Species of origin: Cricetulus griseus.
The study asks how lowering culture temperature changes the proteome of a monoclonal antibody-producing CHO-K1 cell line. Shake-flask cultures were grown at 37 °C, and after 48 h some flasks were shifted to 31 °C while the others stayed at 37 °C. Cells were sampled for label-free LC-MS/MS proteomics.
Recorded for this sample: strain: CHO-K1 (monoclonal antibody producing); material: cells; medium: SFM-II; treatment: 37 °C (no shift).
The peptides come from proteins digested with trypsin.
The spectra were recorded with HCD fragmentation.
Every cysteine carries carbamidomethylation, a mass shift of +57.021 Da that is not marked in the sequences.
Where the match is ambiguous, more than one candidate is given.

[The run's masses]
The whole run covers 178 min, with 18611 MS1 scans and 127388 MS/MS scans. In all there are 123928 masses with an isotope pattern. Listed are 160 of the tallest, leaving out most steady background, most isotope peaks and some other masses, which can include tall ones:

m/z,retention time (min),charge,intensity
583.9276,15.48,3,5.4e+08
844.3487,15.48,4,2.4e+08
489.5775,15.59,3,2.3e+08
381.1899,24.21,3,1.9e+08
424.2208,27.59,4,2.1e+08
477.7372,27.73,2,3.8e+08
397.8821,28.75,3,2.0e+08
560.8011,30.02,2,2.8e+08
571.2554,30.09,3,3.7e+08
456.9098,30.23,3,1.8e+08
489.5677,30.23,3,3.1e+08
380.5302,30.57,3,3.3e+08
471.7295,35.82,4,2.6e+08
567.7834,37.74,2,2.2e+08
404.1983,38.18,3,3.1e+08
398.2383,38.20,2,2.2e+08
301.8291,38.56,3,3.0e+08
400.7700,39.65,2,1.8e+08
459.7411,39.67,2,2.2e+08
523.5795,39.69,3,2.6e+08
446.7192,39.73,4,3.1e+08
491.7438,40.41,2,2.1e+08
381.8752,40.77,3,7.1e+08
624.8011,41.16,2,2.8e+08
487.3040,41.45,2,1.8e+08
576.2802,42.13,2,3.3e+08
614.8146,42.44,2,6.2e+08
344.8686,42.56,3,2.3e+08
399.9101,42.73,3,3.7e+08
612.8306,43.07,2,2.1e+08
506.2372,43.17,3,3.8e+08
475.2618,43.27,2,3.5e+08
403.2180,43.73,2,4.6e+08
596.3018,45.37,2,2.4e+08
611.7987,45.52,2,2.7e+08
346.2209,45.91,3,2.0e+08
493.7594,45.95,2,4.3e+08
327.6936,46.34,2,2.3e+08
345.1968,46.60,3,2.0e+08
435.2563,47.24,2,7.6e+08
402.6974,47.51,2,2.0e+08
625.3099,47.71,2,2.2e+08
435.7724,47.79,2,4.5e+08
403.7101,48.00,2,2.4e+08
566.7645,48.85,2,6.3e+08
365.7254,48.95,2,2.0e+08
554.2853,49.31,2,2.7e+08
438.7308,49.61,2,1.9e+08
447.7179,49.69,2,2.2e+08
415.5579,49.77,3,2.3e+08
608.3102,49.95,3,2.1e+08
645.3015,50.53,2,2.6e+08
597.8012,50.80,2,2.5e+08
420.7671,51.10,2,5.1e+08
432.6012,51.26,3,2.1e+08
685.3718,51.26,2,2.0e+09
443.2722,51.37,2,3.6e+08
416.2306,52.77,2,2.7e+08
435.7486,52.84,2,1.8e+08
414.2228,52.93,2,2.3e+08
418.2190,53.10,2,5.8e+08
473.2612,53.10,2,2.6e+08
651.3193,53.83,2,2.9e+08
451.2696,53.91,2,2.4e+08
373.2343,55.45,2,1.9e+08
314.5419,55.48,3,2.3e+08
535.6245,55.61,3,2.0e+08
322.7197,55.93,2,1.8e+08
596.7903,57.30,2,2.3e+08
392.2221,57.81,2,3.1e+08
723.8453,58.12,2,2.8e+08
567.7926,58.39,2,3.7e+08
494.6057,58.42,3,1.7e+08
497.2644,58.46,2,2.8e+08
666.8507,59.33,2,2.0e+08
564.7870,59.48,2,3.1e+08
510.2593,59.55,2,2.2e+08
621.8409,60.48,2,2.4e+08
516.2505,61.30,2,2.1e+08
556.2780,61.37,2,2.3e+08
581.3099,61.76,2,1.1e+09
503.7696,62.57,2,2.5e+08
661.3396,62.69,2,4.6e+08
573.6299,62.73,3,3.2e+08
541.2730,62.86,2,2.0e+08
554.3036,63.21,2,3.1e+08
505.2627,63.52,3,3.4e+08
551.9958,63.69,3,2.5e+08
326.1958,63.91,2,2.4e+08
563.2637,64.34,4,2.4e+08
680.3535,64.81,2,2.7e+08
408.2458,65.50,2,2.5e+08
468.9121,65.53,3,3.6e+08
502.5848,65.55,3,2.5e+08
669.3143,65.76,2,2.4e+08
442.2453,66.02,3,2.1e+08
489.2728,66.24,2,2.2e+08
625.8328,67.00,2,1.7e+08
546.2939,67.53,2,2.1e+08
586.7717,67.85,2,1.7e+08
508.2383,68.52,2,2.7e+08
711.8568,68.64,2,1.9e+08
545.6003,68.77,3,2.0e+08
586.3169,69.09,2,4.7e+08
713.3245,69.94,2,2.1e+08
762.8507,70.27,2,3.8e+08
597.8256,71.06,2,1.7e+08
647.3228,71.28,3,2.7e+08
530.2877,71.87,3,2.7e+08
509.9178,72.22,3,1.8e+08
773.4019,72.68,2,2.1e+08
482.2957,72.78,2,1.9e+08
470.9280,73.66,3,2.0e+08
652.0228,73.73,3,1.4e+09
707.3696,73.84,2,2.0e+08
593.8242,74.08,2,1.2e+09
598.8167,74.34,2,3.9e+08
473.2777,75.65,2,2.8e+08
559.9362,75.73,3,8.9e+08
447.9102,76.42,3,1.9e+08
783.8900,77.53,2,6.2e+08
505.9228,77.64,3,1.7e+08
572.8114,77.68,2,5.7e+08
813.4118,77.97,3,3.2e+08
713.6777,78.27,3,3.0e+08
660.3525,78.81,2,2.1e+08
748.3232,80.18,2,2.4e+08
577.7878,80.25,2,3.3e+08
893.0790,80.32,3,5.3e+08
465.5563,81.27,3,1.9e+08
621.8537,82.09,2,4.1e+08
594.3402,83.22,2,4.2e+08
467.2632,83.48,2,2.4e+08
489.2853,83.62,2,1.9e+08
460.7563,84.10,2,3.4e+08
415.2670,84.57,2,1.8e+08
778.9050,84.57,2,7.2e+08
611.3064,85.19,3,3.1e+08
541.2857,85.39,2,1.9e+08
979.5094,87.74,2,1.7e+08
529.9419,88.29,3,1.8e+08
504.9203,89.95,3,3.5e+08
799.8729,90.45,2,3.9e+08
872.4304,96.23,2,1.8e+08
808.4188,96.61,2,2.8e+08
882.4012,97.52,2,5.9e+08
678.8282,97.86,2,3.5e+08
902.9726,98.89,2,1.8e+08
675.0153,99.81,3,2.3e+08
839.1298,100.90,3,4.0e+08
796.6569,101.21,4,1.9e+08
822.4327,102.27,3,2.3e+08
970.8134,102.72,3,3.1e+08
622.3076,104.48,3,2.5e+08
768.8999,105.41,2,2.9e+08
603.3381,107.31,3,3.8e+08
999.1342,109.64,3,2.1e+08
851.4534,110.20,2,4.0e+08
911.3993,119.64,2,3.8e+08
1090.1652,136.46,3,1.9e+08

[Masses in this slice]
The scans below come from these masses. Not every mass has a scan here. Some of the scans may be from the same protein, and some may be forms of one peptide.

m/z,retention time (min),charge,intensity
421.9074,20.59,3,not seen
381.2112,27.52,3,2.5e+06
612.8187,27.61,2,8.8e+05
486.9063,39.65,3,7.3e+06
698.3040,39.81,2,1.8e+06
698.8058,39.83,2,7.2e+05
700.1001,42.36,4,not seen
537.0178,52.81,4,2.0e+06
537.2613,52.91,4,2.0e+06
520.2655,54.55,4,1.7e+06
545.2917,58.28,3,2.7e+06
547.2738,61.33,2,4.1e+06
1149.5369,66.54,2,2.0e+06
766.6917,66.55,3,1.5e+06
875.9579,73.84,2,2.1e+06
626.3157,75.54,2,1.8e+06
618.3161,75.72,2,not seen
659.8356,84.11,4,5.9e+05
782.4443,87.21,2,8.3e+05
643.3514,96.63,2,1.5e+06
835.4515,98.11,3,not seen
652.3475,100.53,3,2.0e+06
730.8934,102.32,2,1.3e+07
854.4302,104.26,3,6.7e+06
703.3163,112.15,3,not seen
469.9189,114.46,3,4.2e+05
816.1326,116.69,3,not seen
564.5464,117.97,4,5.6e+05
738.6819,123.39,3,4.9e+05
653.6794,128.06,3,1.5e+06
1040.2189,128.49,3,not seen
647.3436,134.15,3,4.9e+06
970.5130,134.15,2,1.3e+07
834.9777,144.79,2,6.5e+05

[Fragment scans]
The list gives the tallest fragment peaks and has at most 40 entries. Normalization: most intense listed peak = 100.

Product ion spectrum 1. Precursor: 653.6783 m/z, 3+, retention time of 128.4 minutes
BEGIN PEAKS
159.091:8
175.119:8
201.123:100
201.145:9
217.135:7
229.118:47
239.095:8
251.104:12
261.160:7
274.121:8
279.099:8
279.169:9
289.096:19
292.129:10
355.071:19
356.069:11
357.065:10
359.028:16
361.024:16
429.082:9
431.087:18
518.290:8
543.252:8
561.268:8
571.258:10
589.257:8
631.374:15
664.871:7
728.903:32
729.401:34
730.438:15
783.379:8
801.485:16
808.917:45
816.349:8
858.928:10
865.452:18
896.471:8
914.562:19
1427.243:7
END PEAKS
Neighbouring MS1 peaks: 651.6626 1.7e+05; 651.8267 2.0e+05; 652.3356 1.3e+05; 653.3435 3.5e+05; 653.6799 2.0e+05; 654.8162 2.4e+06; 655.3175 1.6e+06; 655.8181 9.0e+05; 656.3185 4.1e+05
Peaks accounted for: -
Peptide candidates: no reliable match

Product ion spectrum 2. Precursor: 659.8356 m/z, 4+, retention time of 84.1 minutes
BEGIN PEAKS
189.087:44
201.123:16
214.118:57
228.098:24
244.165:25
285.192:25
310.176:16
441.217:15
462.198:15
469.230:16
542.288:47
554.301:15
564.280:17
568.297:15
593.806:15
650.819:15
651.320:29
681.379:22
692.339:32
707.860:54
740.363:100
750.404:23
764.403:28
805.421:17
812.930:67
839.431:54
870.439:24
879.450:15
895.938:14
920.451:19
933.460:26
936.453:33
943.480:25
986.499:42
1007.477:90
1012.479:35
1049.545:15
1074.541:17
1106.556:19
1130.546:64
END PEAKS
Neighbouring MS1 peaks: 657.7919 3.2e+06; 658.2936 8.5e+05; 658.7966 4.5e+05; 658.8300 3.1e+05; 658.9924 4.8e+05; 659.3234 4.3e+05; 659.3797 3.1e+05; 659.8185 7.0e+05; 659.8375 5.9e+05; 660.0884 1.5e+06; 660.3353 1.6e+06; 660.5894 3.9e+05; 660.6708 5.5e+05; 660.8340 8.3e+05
Peaks accounted for: y(9) = 936.453; y(10) = 1049.545; y(11)^2 = 593.806; y(13)^2 = 707.860; y(14)^2 = 764.403; y(15)^2 = 812.930; y(15)^3 = 542.288; y(16)^2 = 870.439; b(5) = 568.297; b(6) = 681.379; b(9) = 1012.479; b(7)-H2O = 750.404; precursor^3 = 879.450; PLEE internal = 469.230
Peptide candidates:
1. VPLEELSEDPIVEHLGTSTEEGKK - very likely
Another precursor seems to contribute: STGSFVGELMYK [z=2] - b(2) = 189.087; y(2) = 310.176; y(3) = 441.217; y(4) = 554.301; y(6) = 740.363; y(7) = 839.431; y(8) = 986.499; y(10) = 1130.546

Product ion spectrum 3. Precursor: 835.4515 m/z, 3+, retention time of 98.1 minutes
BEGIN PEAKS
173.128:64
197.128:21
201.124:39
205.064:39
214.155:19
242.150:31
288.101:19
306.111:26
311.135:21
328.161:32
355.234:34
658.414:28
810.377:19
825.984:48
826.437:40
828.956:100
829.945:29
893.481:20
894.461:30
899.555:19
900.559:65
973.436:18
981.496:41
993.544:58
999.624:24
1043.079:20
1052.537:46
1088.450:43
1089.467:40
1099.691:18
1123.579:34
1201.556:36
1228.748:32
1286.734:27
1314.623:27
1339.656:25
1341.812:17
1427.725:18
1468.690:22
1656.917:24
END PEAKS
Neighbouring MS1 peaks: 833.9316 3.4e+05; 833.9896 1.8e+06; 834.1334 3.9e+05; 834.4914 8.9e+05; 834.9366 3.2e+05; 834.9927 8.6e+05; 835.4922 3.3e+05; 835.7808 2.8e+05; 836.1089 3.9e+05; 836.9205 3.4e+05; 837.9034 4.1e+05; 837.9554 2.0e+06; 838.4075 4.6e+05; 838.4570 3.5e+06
Peaks accounted for: y(6) = 658.414; y(12) = 1286.734; y(16) = 1656.917; y(16)^2 = 828.956; y(17)^2 = 893.481; y(19)^2 = 993.544; y(20)^2 = 1043.079; b(2) = 205.064; b(3) = 306.111; b(3)-H2O = 288.101
Peptide candidates:
1. M[Oxidation]GTLVSLEPSSVANDISKPVLTTK picked at isotope +1 - very likely

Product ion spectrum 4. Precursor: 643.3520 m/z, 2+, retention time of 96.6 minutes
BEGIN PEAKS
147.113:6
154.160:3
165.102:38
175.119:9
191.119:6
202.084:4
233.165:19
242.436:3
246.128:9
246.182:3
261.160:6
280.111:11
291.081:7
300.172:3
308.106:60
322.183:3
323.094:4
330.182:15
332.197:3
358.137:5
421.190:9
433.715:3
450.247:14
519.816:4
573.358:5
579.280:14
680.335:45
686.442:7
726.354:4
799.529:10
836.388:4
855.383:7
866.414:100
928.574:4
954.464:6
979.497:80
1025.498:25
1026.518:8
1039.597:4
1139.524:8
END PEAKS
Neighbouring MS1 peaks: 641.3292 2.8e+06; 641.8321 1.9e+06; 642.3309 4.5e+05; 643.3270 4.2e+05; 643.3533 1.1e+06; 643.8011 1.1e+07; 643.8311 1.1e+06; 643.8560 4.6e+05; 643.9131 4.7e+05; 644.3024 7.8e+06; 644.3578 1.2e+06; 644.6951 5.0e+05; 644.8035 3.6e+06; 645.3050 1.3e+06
Peaks accounted for: y(1) = 147.113; y(2) = 246.182; y(5) = 573.358; y(6) = 686.442; y(7) = 799.529; y(8) = 928.574; b(3) = 358.137; y(9)-NH3 = 1039.597; y(9)-H2O^2 = 519.816; a(2) = 202.084
Peptide candidates:
1. NDQELIDVLVK - very likely
Another precursor seems to contribute: FCIWTEGAFR [z=2] - y(1) = 175.119; b(2) = 308.106; b(3) = 421.190; y(4) = 450.247; y(6) = 680.335; y(7) = 866.414; y(8) = 979.497

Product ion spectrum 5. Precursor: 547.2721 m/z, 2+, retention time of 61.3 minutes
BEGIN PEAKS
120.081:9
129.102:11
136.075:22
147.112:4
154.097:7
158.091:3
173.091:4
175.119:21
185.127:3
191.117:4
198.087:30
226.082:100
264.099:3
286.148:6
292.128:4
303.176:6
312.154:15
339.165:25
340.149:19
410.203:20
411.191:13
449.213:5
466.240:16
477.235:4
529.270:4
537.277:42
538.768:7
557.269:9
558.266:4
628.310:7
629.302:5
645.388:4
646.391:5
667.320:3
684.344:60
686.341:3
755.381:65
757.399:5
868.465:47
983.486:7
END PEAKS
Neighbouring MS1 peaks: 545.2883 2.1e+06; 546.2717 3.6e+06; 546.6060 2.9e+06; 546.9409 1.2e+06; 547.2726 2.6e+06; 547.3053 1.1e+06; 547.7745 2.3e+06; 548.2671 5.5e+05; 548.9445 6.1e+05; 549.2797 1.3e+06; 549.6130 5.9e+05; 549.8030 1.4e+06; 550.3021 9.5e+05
Peaks accounted for: y(1) = 175.119; y(2) = 303.176; y(3) = 466.240; y(4) = 537.277; b(2) = 286.148; b(5) = 557.269; b(6) = 628.310; y(1)-NH3 = 158.091; y(3)-NH3 = 449.213; b(4)-NH3 = 411.191; a(5) = 529.270; precursor-NH3^2 = 538.768; imm Y = 136.075
Peptide candidates:
1. REAAEAYQR - near certain

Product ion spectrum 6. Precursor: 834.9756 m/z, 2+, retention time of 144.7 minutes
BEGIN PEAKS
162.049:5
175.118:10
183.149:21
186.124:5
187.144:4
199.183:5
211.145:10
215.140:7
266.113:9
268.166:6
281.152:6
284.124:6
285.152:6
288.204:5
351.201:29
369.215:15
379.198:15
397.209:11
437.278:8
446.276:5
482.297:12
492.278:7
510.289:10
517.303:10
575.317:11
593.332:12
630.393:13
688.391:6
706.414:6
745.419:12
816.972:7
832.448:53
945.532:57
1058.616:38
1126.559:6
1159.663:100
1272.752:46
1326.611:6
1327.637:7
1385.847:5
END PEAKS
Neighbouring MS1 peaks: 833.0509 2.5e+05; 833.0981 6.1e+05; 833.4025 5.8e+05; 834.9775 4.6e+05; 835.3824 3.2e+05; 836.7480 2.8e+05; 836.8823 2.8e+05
Peaks accounted for: y(1) = 175.118; y(2) = 288.204; y(4) = 446.276; y(5) = 517.303; y(6) = 630.393; y(7) = 745.419; y(8) = 832.448; y(9) = 945.532; y(10) = 1058.616; y(11) = 1159.663; y(12) = 1272.752; y(13) = 1385.847; b(3) = 284.124; b(4) = 397.209; b(5) = 510.289; b(3)-H2O = 266.113; b(4)-H2O = 379.198; b(5)-H2O = 492.278; b(6)-H2O = 593.332; b(7)-H2O = 706.414; a(4) = 369.215; a(5) = 482.297; PI-CO internal = 183.149; LT-CO internal = 187.144; PI internal = 211.145; LT internal = 215.140; GPI internal = 268.166
Peptide candidates:
1. EGPILTLLSDIASALR - near certain

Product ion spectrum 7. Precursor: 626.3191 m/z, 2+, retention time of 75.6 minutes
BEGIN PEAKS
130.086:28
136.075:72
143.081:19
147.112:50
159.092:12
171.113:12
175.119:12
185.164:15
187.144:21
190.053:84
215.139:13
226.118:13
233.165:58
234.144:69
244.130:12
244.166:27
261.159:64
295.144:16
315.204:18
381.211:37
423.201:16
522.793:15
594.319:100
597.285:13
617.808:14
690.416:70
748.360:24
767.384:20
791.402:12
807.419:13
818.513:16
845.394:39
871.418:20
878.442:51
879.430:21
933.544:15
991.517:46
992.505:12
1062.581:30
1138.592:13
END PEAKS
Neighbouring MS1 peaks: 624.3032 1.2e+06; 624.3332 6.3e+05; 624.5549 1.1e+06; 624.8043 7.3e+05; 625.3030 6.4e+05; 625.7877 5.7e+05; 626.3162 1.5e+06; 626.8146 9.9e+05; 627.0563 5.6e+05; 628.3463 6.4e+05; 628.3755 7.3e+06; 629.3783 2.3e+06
Peaks accounted for: y(1) = 147.112; y(2) = 234.144; y(3) = 381.211; y(6) = 690.416; y(7) = 818.513; y(8) = 933.544; y(9) = 1062.581; b(1) = 190.053; b(7) = 871.418; y(1)-NH3 = 130.086; y(9)-H2O^2 = 522.793; b(7)-CH4SO = 807.419; precursor-CH4SO^2 = 594.319; precursor-NH3^2 = 617.808
Peptide candidates:
1. [Acetyl]-M[Oxidation]EDKPLVFSK - near certain

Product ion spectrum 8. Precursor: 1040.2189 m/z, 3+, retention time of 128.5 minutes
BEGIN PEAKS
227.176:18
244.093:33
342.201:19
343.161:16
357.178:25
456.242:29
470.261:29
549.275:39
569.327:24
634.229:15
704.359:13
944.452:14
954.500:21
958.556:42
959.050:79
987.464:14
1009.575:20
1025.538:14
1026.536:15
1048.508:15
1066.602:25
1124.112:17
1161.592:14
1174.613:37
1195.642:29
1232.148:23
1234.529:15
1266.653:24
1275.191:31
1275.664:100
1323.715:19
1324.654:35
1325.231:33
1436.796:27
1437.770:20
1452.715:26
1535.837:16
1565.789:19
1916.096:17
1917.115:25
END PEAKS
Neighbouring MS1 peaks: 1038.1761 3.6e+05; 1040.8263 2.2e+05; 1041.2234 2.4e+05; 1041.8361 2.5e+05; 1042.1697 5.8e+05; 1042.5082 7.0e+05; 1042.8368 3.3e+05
Peaks accounted for: y(7) = 704.359; y(9) = 954.500; y(10) = 1025.538; y(12) = 1195.642; y(13) = 1323.715; y(14) = 1436.796; y(15) = 1535.837; y(19) = 1916.096; y(19)^2 = 958.556; y(21)^2 = 1066.602; y(22)^2 = 1124.112; y(23)^2 = 1174.613; y(24)^2 = 1232.148; y(25)^2 = 1275.664; b(2) = 227.176; b(3) = 342.201; b(4) = 470.261; b(5) = 569.327; b(9) = 987.464; y(25)-H2O^2 = 1266.653; b(15)-H2O = 1565.789; DQ internal = 244.093; DQV internal = 343.161; LDQ internal = 357.178; LDQV internal = 456.242; y(19)^2 13C = 959.050; y(10) 13C = 1026.536; y(19) 13C = 1917.115
Peptide candidates:
1. ILDQVSDTDN[Deamidated]TPGLLVLQGLAHLNTGAVDK - likely

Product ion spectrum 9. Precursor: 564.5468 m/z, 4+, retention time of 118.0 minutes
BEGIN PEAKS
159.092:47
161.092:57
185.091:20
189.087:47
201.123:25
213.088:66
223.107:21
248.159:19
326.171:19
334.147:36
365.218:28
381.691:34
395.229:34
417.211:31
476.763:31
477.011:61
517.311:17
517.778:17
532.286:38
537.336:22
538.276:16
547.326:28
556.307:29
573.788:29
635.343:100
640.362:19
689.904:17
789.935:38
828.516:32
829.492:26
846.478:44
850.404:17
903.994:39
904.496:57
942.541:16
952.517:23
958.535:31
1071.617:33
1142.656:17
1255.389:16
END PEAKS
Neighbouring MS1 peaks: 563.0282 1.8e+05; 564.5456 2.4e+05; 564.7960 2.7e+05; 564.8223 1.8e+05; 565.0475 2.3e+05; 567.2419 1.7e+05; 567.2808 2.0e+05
Peaks accounted for: y(2) = 248.159; y(3) = 395.229; y(4) = 532.286; y(7) = 829.492; y(8) = 958.535; y(9) = 1071.617; y(10) = 1142.656; y(11)^2 = 640.362; y(14)^2 = 789.935; y(15)^2 = 846.478; y(16)^2 = 903.994; y(17)^2 = 952.517; y(17)^3 = 635.343; y(17)^4 = 476.763; b(2) = 189.087; a(2) = 161.092; PD-CO internal = 185.091; PD internal = 213.088; PDL internal = 326.171; y(17)^4 13C = 477.011; y(16)^2 13C = 904.496
Peptide candidates:
1. TSYPDLAEVHALEALIHFTK - near certain

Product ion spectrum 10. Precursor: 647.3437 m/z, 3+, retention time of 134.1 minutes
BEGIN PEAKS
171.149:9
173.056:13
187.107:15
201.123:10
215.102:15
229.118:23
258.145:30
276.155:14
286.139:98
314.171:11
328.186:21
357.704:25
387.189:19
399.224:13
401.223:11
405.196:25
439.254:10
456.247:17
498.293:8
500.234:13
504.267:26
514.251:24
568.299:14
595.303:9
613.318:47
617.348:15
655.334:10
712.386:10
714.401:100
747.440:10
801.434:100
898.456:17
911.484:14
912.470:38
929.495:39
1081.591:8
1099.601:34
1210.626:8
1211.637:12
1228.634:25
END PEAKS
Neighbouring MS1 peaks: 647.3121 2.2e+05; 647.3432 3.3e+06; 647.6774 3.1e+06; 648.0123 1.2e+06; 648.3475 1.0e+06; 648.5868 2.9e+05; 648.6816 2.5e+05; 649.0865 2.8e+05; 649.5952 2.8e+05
Peaks accounted for: y(2) = 276.155; y(3) = 405.196; y(4) = 504.267; y(5) = 617.348; y(6) = 714.401; y(6)^2 = 357.704; y(7) = 801.434; y(7)^2 = 401.223; y(8) = 929.495; y(10) = 1099.601; y(11) = 1228.634; b(2) = 173.056; b(3) = 286.139; b(4) = 399.224; b(5) = 514.251; b(6) = 613.318; b(7) = 712.386; b(9) = 898.456; y(3)-H2O = 387.189; y(8)-H2O = 911.484; y(8)-NH3 = 912.470; y(8)-H2O^2 = 456.247; y(10)-H2O = 1081.591; y(11)-H2O = 1210.626; b(6)-H2O = 595.303; a(3) = 258.145; DV-CO internal = 187.107; LD-CO internal = 201.123; DV internal = 215.102; LD internal = 229.118; DVV internal = 314.171; LDV internal = 328.186; PLVE internal = 439.254; PLVEE internal = 568.299
Peptide candidates:
1. DGLLDVVEGLQSPLVEEK - near certain

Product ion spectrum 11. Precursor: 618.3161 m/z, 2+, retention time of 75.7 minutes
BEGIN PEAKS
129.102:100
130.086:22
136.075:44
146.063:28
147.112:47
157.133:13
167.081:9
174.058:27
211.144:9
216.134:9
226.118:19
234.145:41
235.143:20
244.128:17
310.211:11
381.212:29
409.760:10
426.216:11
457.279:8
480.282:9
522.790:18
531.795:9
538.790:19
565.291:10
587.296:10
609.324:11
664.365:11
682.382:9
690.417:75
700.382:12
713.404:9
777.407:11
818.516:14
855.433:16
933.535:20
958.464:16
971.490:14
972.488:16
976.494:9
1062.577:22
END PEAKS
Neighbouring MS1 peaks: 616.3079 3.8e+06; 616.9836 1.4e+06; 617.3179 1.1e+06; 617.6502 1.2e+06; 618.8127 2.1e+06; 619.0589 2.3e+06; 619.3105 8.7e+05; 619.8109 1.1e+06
Against scan 7, the neutral mass is about 16.01 Da lighter. Shared peaks include that scan's y(1), y(2), y(3), y(6), y(7), y(8) and y(9).
Peaks accounted for: y(1) = 147.112; y(2) = 234.145; y(3) = 381.212; y(4) = 480.282; y(6) = 690.417; y(7) = 818.516; y(7)^2 = 409.760; y(8) = 933.535; y(9) = 1062.577; y(9)^2 = 531.795; b(1) = 174.058; b(7) = 855.433; y(1)-H2O = 129.102; y(1)-NH3 = 130.086; y(2)-H2O = 216.134; y(9)-H2O^2 = 522.790; a(1) = 146.063; PL internal = 211.144; DK internal = 244.128; PLV internal = 310.211; PLVF internal = 457.279
Peptide candidates:
1. [Acetyl]-MEDKPLVFSK - near certain

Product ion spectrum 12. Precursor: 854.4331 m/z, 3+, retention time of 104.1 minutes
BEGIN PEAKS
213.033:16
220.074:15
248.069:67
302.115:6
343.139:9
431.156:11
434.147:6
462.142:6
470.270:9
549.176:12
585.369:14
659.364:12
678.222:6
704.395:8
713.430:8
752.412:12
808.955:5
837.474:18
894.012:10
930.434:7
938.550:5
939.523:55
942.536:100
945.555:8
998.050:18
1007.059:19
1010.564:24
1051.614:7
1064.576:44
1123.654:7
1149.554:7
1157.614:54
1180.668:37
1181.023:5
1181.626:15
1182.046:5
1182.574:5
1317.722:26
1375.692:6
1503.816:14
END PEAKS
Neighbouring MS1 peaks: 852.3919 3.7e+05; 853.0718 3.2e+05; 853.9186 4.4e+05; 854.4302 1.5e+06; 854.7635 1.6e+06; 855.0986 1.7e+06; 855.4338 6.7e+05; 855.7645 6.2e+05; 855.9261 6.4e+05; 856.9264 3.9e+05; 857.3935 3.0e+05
Peaks accounted for: y(5) = 585.369; y(6) = 713.430; y(8) = 939.523; y(8)^2 = 470.270; y(9) = 1010.564; y(10) = 1123.654; y(11) = 1180.668; y(12) = 1317.722; y(12)^2 = 659.364; y(14) = 1503.816; y(14)^2 = 752.412; y(15)^2 = 808.955; y(16)^2 = 837.474; y(17)^2 = 894.012; y(18)^2 = 942.536; y(19)^2 = 1007.059; y(20)^2 = 1064.576; y(21)^2 = 1157.614; b(2) = 248.069; b(3) = 434.147; b(4) = 549.176; b(5) = 678.222; y(19)-H2O^2 = 998.050; a(2) = 220.074; WD internal = 302.115; WDE internal = 431.156; CWD internal = 462.142
Peptide candidates:
1. SCWDEPLGISVHGLAPEQPVTLR - near certain

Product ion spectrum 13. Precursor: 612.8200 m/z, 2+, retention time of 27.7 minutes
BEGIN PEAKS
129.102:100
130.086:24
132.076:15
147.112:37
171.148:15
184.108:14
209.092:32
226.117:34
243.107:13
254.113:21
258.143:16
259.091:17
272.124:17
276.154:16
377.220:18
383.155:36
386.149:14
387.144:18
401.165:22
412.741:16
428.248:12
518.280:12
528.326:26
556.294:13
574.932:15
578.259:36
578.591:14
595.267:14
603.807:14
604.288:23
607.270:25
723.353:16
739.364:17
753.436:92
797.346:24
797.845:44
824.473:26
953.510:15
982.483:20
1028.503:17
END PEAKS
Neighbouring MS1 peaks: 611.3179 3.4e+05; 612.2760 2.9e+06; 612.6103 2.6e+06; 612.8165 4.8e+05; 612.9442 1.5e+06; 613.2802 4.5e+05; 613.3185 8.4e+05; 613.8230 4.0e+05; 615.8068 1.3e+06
Peaks accounted for: y(4) = 528.326; y(6) = 753.436; y(6)^2 = 377.220; y(7) = 824.473; y(7)^2 = 412.741; y(8) = 953.510; y(10)^2 = 556.294; b(3) = 272.124; b(4) = 401.165; b(3)-H2O = 254.113; b(4)-H2O = 383.155; precursor-H2O^2 = 603.807
Peptide candidates:
1. [Acetyl]-AGTEAPQPQKR - near certain

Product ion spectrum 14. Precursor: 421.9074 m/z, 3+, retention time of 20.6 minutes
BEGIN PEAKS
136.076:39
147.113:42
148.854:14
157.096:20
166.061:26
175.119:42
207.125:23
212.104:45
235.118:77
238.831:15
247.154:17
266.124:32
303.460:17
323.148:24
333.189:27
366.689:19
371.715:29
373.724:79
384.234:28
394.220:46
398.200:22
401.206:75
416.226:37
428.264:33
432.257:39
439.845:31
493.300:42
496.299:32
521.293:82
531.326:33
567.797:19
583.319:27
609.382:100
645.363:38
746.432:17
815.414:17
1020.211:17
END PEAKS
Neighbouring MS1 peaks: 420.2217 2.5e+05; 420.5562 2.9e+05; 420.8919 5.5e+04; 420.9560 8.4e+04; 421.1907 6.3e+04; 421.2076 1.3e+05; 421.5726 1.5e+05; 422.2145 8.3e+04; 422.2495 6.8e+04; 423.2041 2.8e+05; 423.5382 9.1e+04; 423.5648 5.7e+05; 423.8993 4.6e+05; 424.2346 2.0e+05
Peaks accounted for: y(1) = 175.119; y(3) = 333.189; y(4) = 432.257; y(5) = 531.326; y(6) = 645.363; y(7)^2 = 371.715; b(3) = 384.234; b(4) = 521.293; b(7)^2 = 416.226; a(4) = 493.300
Peptide candidates:
1. RLNHPNVVASR picked at isotope +1 - near certain

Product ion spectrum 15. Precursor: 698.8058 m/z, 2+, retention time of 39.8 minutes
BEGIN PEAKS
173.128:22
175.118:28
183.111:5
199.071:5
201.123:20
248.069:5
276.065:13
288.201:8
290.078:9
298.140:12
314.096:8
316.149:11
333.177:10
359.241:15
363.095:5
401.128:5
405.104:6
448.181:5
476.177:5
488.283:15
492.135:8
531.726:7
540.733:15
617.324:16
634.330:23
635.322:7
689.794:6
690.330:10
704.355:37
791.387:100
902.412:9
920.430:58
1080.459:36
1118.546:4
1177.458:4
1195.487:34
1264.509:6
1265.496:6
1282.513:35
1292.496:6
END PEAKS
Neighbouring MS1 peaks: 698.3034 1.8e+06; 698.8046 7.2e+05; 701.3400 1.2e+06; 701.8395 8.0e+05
Peaks accounted for: y(1) = 175.118; y(2) = 288.201; y(3) = 359.241; y(4) = 488.283; y(5) = 617.324; y(6) = 704.355; y(7) = 791.387; y(8) = 920.430; y(9) = 1080.459; y(9)^2 = 540.733; y(10) = 1195.487; y(11) = 1282.513; b(2) = 201.123; b(3) = 316.149; b(4) = 476.177; y(8)-H2O = 902.412; y(9)-H2O^2 = 531.726; y(11)-H2O = 1264.509; y(11)-NH3 = 1265.496; b(2)-H2O = 183.111; b(3)-H2O = 298.140; a(2) = 173.128; precursor-NH3^2 = 689.794; DC-CO internal = 248.069; DC internal = 276.065; CE internal = 290.078; SDC internal = 363.095; DCE internal = 405.104; SDCE internal = 492.135
Peptide candidates:
1. LSDCESSEEAIR picked at isotope +1 - near certain

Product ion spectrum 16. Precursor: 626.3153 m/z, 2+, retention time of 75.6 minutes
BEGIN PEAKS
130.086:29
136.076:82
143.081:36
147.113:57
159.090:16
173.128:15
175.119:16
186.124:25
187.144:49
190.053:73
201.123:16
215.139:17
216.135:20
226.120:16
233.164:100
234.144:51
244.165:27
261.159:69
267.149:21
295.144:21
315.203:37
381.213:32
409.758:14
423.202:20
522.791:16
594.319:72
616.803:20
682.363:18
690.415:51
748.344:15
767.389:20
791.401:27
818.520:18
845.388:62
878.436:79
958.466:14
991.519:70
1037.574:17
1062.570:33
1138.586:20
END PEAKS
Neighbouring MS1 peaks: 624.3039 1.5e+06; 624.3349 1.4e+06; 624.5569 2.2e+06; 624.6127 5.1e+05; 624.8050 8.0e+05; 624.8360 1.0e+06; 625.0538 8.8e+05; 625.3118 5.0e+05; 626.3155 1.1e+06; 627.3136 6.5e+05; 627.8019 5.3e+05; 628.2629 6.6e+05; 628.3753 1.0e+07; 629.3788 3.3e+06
Same precursor as scan 7 and at about the same time. Recurring here: scan 7's b(1), y(1), y(2), y(3), y(6), y(7) and y(9).
Peaks accounted for: y(1) = 147.113; y(2) = 234.144; y(3) = 381.213; y(6) = 690.415; y(7) = 818.520; y(7)^2 = 409.758; y(9) = 1062.570; b(1) = 190.053; y(1)-NH3 = 130.086; y(2)-H2O = 216.135; y(9)-H2O^2 = 522.791; precursor-CH4SO^2 = 594.319
Peptide candidates:
1. [Acetyl]-M[Oxidation]EDKPLVFSK - near certain

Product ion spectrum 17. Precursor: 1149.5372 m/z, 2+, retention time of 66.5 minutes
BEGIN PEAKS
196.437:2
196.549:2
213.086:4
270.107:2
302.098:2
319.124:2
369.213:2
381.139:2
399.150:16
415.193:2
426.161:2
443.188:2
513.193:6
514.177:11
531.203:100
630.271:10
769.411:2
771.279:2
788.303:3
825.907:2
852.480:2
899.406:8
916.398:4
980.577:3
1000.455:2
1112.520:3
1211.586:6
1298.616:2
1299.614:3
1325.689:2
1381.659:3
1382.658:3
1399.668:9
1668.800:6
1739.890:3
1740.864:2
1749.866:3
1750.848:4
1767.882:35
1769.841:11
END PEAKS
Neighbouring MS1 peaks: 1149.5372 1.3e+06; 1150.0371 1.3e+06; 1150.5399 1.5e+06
Peaks accounted for: y(3) = 319.124; y(5) = 531.203; y(6) = 630.271; y(9) = 899.406; y(10) = 1000.455; b(5) = 443.188; b(8) = 788.303; b(9) = 916.398; b(11) = 1112.520; b(12) = 1211.586; b(13) = 1298.616; b(14) = 1399.668; b(17) = 1668.800; b(18) = 1767.882; y(3)-NH3 = 302.098; y(5)-NH3 = 514.177; b(5)-NH3 = 426.161; b(6)-NH3 = 513.193; b(8)-NH3 = 771.279; b(14)-H2O = 1381.659; b(17)-H2O^2 = 825.907; b(18)-H2O = 1749.866; b(18)-NH3 = 1750.848; a(5) = 415.193; PD internal = 213.086; PDG internal = 270.107; PTAV internal = 369.213; PDGE internal = 399.150; b(13) 13C = 1299.614; b(14)-H2O 13C = 1382.658
Peptide candidates:
1. GGDNVSEEKPVVSTPTAVPDGEN - very likely

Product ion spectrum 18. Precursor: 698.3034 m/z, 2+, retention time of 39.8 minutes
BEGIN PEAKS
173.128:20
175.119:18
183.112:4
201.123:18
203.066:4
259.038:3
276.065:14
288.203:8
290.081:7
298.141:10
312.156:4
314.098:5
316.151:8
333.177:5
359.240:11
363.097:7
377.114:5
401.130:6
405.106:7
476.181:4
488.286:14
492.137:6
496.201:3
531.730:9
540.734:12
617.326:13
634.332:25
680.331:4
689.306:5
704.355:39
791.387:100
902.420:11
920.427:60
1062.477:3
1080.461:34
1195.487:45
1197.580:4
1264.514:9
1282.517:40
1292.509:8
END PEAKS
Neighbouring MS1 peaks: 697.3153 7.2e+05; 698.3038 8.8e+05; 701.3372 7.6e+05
Peaks accounted for: y(1) = 175.119; y(2) = 288.203; y(3) = 359.240; y(4) = 488.286; y(5) = 617.326; y(6) = 704.355; y(7) = 791.387; y(8) = 920.427; y(9) = 1080.461; y(9)^2 = 540.734; y(10) = 1195.487; y(11) = 1282.517; b(2) = 201.123; b(3) = 316.151; b(4) = 476.181; y(8)-H2O = 902.420; y(9)-H2O^2 = 531.730; y(11)-H2O = 1264.514; b(2)-H2O = 183.112; b(3)-H2O = 298.141; a(2) = 173.128; precursor-H2O^2 = 689.306; SD internal = 203.066; DC internal = 276.065; CE internal = 290.081; SDC internal = 363.097; CES internal = 377.114; DCE internal = 405.106; SDCE internal = 492.137
Peptide candidates:
1. LSDCESSEEAIR - near certain

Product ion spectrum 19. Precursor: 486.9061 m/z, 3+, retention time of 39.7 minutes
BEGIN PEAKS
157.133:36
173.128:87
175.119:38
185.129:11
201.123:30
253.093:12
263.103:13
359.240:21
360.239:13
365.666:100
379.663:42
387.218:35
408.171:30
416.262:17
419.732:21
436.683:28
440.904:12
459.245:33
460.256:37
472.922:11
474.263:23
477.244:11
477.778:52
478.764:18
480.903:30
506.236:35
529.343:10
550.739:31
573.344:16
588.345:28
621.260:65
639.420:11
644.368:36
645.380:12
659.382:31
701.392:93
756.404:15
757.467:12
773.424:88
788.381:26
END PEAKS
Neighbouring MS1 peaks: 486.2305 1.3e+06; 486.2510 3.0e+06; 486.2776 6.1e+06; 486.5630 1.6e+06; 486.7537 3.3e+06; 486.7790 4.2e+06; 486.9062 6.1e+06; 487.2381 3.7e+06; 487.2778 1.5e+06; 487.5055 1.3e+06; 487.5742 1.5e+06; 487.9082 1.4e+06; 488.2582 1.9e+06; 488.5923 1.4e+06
Peaks accounted for: y(1) = 175.119; y(3) = 359.240; y(4) = 474.263; y(6) = 644.368; y(7) = 701.392; y(8)^2 = 419.732; y(9)^2 = 477.244; b(4) = 506.236; b(5) = 621.260; b(6)^2 = 379.663; b(7)^2 = 408.171; b(8)^2 = 436.683; b(10)^2 = 550.739; precursor-H2O^3 = 480.903
Peptide candidates:
1. YRADDHGGLDLAR - near certain

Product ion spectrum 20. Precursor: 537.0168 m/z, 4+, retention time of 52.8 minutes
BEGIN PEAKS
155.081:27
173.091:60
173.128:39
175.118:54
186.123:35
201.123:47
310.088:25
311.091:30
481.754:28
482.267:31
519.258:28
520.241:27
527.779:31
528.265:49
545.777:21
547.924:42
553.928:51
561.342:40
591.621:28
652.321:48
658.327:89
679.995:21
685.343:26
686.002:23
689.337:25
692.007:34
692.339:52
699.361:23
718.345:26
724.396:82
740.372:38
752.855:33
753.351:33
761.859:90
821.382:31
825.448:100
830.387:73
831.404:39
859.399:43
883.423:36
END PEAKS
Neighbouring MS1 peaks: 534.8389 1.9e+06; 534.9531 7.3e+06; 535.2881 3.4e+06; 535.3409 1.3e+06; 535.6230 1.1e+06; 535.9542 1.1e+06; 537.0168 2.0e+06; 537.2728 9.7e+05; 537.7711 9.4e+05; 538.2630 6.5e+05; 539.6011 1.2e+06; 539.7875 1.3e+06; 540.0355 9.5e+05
Peaks accounted for: y(1) = 175.118; y(6) = 724.396; y(7) = 825.448; y(8)^2 = 481.754; y(9)^2 = 545.777; y(12)^2 = 718.345; y(13)^2 = 761.859; y(14)^2 = 830.387; y(14)^3 = 553.928; y(15)^3 = 591.621; y(17)^3 = 658.327; y(18)^3 = 692.007; y(18)^4 = 519.258; b(2) = 173.091; y(13)-H2O^2 = 752.855; y(13)-NH3^2 = 753.351; y(14)-H2O^2 = 821.382; b(2)-H2O = 155.081; SL-CO internal = 173.128; SL internal = 201.123; y(18)^3 13C = 692.339
Peptide candidates:
1. ATSLLHSTEDQHTYSVTVR - near certain

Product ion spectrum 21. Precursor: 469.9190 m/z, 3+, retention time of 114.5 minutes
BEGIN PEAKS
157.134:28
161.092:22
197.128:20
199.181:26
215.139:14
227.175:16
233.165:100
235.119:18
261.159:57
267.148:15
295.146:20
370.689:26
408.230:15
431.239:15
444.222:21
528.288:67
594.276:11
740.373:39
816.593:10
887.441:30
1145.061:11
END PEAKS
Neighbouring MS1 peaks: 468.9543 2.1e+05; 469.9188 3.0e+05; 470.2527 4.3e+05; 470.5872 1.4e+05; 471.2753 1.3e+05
Peaks accounted for: y(3) = 431.239; y(4) = 528.288; y(6) = 740.373; y(6)^2 = 370.689; y(7) = 887.441; y(7)^2 = 444.222; b(2) = 261.159; b(3) = 408.230; a(2) = 233.165; PH internal = 235.119; FF-CO internal = 267.148; FF internal = 295.146
Peptide candidates:
1. LFFLFPDPHFK - near certain

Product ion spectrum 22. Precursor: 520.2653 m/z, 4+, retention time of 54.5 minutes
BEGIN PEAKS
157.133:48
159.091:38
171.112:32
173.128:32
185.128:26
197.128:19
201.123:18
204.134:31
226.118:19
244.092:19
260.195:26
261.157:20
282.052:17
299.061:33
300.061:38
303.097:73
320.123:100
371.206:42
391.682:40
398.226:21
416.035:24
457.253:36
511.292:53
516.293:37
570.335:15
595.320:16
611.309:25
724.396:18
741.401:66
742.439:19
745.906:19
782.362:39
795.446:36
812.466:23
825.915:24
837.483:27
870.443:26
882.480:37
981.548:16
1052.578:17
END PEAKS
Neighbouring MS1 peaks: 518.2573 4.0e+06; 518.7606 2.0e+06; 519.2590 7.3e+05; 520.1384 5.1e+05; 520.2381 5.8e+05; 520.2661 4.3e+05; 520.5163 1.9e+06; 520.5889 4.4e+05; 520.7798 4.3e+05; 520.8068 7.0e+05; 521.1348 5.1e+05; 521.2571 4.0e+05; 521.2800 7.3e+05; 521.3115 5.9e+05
Peaks accounted for: y(7) = 795.446; y(7)^2 = 398.226; y(8) = 882.480; y(9) = 981.548; y(10) = 1052.578; y(11)^2 = 595.320; y(14)^2 = 745.906; y(15)^2 = 825.915; b(2) = 185.128; a(2) = 157.133; AGD internal = 244.092
Peptide candidates:
1. LAGDACTSLHAVSPSTVHVR - very likely

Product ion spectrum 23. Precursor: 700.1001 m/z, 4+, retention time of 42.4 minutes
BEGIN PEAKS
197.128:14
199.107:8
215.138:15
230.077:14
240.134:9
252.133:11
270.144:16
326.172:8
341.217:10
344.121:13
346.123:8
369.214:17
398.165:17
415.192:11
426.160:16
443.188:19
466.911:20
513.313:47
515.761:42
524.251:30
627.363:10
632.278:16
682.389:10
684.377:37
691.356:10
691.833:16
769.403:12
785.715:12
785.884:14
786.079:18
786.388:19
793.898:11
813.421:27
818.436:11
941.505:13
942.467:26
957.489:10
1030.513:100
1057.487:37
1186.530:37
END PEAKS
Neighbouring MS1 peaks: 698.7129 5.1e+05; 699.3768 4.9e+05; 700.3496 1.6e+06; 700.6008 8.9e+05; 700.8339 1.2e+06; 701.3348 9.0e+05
Compared with scan 17, the neutral mass is about 499.31 Da heavier. The peaks in common include scan 17's b(5). Moved by the same mass: that scan's y(3) to 818.436 (y(7) here), y(5) to 1030.513 (y(9) here).
Peaks accounted for: y(7) = 818.436; y(9) = 1030.513; y(9)^2 = 515.761; y(13)^3 = 466.911; y(15)^2 = 793.898; y(18)^2 = 941.505; b(3) = 230.077; b(4) = 344.121; b(5) = 443.188; y(13)-NH3^2 = 691.356; b(5)-NH3 = 426.160; a(5) = 415.192; PTA-H2O internal = 252.133; PTA internal = 270.144; SEE internal = 346.123; PTAV internal = 369.214
Peptide candidates:
1. GGDNVSEEKPVVSTPTAVPDGENKKDK - very likely

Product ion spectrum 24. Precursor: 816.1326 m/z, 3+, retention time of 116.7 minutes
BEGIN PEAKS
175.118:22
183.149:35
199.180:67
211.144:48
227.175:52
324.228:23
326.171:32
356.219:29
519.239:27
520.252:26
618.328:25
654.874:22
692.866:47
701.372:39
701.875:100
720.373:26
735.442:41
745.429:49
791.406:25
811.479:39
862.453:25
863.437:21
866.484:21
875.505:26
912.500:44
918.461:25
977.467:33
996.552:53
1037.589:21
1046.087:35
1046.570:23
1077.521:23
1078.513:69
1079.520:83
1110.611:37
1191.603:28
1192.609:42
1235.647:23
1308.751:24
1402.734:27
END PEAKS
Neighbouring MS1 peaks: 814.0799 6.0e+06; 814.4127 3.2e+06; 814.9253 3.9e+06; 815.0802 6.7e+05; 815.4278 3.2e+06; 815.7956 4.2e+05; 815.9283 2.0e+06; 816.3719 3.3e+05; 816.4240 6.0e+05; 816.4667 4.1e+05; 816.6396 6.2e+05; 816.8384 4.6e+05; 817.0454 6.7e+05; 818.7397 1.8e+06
Peaks accounted for: -
Peptide candidates: unidentified

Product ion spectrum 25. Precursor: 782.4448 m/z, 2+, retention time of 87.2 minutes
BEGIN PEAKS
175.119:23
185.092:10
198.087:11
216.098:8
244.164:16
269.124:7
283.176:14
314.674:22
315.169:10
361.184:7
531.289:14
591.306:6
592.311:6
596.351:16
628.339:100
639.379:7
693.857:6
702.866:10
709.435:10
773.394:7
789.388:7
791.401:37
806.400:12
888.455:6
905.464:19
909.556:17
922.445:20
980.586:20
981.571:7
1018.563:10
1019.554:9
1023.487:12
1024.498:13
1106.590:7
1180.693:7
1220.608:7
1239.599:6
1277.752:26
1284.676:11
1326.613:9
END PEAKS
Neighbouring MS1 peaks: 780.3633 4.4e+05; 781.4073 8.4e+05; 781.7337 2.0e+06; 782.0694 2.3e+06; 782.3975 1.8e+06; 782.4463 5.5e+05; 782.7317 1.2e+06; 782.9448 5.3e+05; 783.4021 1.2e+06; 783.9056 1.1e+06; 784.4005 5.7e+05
Peaks accounted for: y(1) = 175.119; y(5) = 596.351; y(6) = 709.435; y(8) = 909.556; y(9) = 980.586; y(11) = 1180.693; y(12) = 1277.752; y(12)^2 = 639.379; b(3) = 216.098; b(3)-H2O = 198.087; b(4)-H2O = 269.124
Peptide candidates:
1. GASAPSIATVLPQPVR - near certain

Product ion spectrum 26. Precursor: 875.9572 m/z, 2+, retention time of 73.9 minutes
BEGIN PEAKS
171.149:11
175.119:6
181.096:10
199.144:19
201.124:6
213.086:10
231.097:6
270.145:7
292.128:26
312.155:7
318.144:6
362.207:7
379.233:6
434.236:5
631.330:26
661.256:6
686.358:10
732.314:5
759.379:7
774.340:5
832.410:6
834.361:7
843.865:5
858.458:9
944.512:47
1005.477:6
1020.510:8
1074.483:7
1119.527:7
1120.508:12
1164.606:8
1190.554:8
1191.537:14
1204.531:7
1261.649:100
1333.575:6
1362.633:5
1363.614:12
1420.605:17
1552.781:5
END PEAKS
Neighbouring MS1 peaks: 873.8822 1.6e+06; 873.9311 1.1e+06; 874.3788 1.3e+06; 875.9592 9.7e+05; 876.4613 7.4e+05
Peaks accounted for: y(1) = 175.119; y(4) = 434.236; y(9) = 944.512; y(11) = 1164.606; y(12) = 1261.649; y(12)^2 = 631.330; y(14) = 1552.781; b(2) = 199.144; b(3) = 362.207; y(13)-H2O^2 = 686.358; a(2) = 171.149; SI internal = 201.124; YQ internal = 292.128; PGY internal = 318.144
Peptide candidates:
1. VVYQPGYPNSIVSTAR - very likely

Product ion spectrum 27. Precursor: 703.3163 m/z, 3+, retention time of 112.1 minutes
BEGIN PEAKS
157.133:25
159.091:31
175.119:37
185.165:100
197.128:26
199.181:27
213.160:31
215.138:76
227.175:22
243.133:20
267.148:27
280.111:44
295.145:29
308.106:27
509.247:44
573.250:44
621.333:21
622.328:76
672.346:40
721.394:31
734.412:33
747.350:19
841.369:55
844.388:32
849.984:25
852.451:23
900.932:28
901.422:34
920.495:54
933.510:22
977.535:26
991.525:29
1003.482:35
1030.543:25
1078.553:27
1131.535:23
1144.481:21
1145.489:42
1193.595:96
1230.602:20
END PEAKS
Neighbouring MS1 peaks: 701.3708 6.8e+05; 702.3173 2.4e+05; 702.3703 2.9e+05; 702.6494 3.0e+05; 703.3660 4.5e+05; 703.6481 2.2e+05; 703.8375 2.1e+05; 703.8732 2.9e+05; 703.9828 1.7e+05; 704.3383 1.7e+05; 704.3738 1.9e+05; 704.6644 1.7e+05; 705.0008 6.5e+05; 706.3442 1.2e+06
Peaks accounted for: y(1) = 175.119; y(4) = 509.247; y(5) = 622.328; y(6) = 721.394; y(7) = 852.451; y(14)^2 = 844.388; y(15)^2 = 900.932; b(2) = 308.106; a(2) = 280.111
Peptide candidates:
1. CFIEEIPDETMVIGNYR + a sodium ion in place of a proton (+21.982 Da) (site open) - toss-up

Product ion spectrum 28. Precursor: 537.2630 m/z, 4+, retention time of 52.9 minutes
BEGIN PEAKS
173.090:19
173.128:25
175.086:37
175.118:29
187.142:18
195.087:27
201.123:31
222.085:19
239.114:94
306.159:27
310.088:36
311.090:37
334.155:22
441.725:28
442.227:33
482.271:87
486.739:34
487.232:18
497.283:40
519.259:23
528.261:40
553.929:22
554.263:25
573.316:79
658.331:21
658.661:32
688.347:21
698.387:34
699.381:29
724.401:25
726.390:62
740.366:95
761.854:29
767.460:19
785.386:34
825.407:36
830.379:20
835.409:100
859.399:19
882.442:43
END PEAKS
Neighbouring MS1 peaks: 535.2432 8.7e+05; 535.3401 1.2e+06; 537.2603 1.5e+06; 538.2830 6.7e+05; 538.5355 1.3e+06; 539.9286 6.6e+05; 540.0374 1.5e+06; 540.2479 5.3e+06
Peaks accounted for: -
Peptide candidates: no confident match

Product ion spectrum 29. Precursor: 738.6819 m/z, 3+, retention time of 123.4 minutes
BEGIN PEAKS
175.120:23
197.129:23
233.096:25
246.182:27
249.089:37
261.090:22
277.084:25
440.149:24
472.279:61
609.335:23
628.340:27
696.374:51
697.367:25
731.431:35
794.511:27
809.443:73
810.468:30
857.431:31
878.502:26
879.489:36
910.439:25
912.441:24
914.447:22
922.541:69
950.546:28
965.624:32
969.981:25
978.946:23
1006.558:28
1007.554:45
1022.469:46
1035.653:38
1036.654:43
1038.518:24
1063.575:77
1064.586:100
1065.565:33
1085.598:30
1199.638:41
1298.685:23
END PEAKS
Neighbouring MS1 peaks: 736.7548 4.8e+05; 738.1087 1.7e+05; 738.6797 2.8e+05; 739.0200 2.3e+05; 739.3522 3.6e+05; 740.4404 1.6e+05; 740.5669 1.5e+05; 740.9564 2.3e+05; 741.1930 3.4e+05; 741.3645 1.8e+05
Peaks accounted for: y(2) = 246.182; y(4) = 472.279; y(5) = 609.335; y(6) = 696.374; y(7) = 809.443; y(8) = 922.541; y(9) = 1085.598; y(10) = 1199.638; y(11) = 1298.685; b(2) = 277.084; b(3) = 440.149; a(2) = 249.089
Peptide candidates:
1. M[Oxidation]EYFEEAVNYLLSHPEVK - near certain
Another precursor seems to contribute: IKPTALIGVAAIGGAFTEQILK [z=3] - y(6) = 731.431; b(8) = 794.511; y(7) = 878.502; y(9) = 1006.558; b(11) = 1035.653; y(10) = 1063.575

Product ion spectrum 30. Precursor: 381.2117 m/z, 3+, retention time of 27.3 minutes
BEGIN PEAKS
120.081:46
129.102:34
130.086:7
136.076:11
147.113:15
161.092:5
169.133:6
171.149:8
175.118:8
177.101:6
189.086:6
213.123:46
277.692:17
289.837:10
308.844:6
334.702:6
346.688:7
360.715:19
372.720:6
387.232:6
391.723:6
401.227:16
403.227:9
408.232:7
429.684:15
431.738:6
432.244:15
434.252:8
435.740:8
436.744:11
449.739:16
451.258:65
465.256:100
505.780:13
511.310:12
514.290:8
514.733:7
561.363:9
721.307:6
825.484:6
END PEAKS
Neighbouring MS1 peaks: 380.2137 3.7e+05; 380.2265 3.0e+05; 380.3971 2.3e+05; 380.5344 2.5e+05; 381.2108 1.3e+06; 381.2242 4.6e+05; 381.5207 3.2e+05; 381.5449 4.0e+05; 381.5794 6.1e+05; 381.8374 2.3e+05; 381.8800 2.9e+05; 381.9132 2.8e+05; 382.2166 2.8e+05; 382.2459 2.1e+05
Peaks accounted for: -
Peptide candidates: unassigned

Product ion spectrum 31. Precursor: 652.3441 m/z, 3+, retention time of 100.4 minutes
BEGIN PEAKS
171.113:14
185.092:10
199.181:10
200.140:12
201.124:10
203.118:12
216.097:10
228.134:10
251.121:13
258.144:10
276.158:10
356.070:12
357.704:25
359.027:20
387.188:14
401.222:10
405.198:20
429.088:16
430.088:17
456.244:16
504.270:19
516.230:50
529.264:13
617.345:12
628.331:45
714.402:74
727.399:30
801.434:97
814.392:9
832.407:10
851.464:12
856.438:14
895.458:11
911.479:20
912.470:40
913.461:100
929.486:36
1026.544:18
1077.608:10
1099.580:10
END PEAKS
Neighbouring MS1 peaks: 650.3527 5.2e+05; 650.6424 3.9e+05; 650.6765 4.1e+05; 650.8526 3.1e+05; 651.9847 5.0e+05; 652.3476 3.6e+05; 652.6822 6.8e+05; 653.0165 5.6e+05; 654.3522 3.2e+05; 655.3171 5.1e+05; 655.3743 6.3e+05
Peaks accounted for: y(2) = 276.158; y(3) = 405.198; y(4) = 504.270; y(5) = 617.345; y(6) = 714.402; y(6)^2 = 357.704; y(7) = 801.434; y(7)^2 = 401.222; y(8) = 929.486; y(10) = 1099.580; b(5) = 529.264; b(6) = 628.331; b(7) = 727.399; b(8) = 856.438; b(9) = 913.461; b(10) = 1026.544; y(3)-H2O = 387.188; y(8)-H2O = 911.479; y(8)-NH3 = 912.470; y(8)-H2O^2 = 456.244; b(9)-H2O = 895.458; a(3) = 258.144; GL internal = 171.113; SP internal = 185.092; QS internal = 216.097
Peptide candidates:
1. DGLKDVVEGLQSPLVEEK - very likely

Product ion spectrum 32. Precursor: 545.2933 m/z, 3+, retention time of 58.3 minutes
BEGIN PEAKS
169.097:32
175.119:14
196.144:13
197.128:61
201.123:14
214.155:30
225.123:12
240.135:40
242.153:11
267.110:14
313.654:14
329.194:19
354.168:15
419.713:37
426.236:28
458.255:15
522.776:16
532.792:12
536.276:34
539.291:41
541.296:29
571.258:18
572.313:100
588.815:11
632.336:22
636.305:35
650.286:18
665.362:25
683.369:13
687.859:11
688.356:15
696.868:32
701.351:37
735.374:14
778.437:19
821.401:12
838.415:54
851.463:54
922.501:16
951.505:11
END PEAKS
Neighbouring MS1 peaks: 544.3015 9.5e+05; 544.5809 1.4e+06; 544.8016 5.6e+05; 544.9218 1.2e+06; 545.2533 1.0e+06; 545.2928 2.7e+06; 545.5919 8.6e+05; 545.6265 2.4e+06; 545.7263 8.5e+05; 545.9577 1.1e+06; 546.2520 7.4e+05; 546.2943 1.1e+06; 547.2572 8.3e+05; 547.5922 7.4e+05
Peaks accounted for: y(1) = 175.119; y(5) = 572.313; y(6) = 701.351; y(7) = 838.415; y(7)^2 = 419.713; y(8) = 951.505; y(9)^2 = 532.792; y(11)^2 = 632.336; y(12)^2 = 696.868; b(2) = 242.153; b(6) = 683.369; y(7)-NH3 = 821.401; y(12)-H2O^2 = 687.859; y(12)-NH3^2 = 688.356; b(2)-NH3 = 225.123; b(3)-NH3 = 354.168; b(6)-H2O = 665.362; b(7)-H2O = 778.437; b(8)-H2O^2 = 458.255; b(9)-H2O^2 = 522.776; a(2) = 214.155; precursor-H2O^3 = 539.291; HE internal = 267.110
Peptide candidates:
1. QIEAQLIHEPSVNR - near certain

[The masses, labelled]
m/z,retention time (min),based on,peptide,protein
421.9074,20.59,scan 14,RLNHPNVVASR picked at isotope +1,Ikbkb
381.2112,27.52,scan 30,unlabelled,-
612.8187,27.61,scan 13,[Acetyl]-AGTEAPQPQKR,Mettl1
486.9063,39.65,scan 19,YRADDHGGLDLAR,Acyl-coenzyme A thioesterase 1 (A0A8C2LJS3)
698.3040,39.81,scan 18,LSDCESSEEAIR,Ttc37
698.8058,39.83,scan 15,LSDCESSEEAIR picked at isotope +1,Ttc37
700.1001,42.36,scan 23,GGDNVSEEKPVVSTPTAVPDGENKKDK,Tmx2
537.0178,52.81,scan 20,ATSLLHSTEDQHTYSVTVR,Ttc37
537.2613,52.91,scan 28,unlabelled,-
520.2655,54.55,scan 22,LAGDACTSLHAVSPSTVHVR,Ttc37
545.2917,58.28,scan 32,QIEAQLIHEPSVNR,Protein NEDD1 (G3HBI5)
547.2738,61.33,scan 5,REAAEAYQR,Ttc37
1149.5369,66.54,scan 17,GGDNVSEEKPVVSTPTAVPDGEN,Tmx2
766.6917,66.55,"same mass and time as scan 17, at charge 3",GGDNVSEEKPVVSTPTAVPDGEN,Tmx2
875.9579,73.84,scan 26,VVYQPGYPNSIVSTAR,Ttc37
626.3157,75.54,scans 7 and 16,[Acetyl]-M[Oxidation]EDKPLVFSK,Transmembrane protein (A0A061I2J5)
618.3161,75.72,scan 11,[Acetyl]-MEDKPLVFSK,Transmembrane protein (A0A061I2J5)
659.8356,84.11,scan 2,VPLEELSEDPIVEHLGTSTEEGKK,Mettl1
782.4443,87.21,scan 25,GASAPSIATVLPQPVR,Protein NEDD1 (G3HBI5)
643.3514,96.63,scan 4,NDQELIDVLVK,Ttc37
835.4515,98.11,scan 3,M[Oxidation]GTLVSLEPSSVANDISKPVLTTK picked at isotope +1,Transmembrane protein (A0A061I2J5)
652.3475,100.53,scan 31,DGLKDVVEGLQSPLVEEK,a variant or close relative of Acyl-coenzyme A thioesterase 1 (A0A8C2LJS3)
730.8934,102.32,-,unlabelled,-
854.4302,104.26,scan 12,SCWDEPLGISVHGLAPEQPVTLR,Acyl-coenzyme A thioesterase 1 (A0A8C2LJS3)
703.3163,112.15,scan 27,CFIEEIPDETMVIGNYR with a sodium ion in place of a proton (+21.982 Da); the site is not settled (only a guess),"Tmed9, if the peptide is right"
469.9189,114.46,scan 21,LFFLFPDPHFK,Mettl1
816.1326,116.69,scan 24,unlabelled,-
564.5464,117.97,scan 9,TSYPDLAEVHALEALIHFTK,Ttc37
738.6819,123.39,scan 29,M[Oxidation]EYFEEAVNYLLSHPEVK,Acyl-coenzyme A thioesterase 1 (A0A8C2LJS3)
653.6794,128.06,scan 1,unlabelled,-
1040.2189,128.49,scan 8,ILDQVSDTDN[Deamidated]TPGLLVLQGLAHLNTGAVDK (uncertain),"Ttc37, if the peptide is right"
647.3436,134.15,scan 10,DGLLDVVEGLQSPLVEEK,Acyl-coenzyme A thioesterase 1 (A0A8C2LJS3)
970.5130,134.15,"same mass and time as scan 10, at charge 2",DGLLDVVEGLQSPLVEEK,Acyl-coenzyme A thioesterase 1 (A0A8C2LJS3)
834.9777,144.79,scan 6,EGPILTLLSDIASALR,Ikbkb

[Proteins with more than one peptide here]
- Scans 2, 13 and 21: 3 peptides of tRNA (guanine-N(7)-)-methyltransferase (Mettl1, A0A9J7F300). These scans cover residues 109-119, 257-267 and 320-343 of its 376 residues.
- Scans 3, 7, 11 and 16: 2 peptides of Transmembrane protein (H671_4g13125, A0A061I2J5). These scans cover residues 1-10 and 42-65 of its 475 residues.
- Scans 4, 5, 9, 15, 18, 20, 22 and 26: 7 peptides of Superkiller complex protein 3 (Ttc37, G3H761). These scans cover residues 363-374, 414-433, 719-738, 997-1024, 1507-1522 and 1533-1543 of its 1563 residues. Scan 8 may belong here too.
- Scans 6 and 14: 2 peptides of Inhibitor of nuclear factor kappa-B kinase subunit beta (Ikbkb, A0A8C2MFN1). These scans cover residues 67-77 and 119-134 of its 757 residues.
- Scans 10, 12, 19, 29 and 31: 5 peptides of Acyl-coenzyme A thioesterase 1 (LOC100772859, A0A8C2LJS3) or of its close relatives.
- Scans 17 and 23: 2 peptides of Thioredoxin-related transmembrane protein 2 (Tmx2, G3HRH4). These scans cover residues 270-296 of its 296 residues.
- Scans 25 and 32: 2 peptides of Protein NEDD1 (H671_1g1616, G3HBI5). These scans cover residues 343-358 and 540-553 of its 666 residues.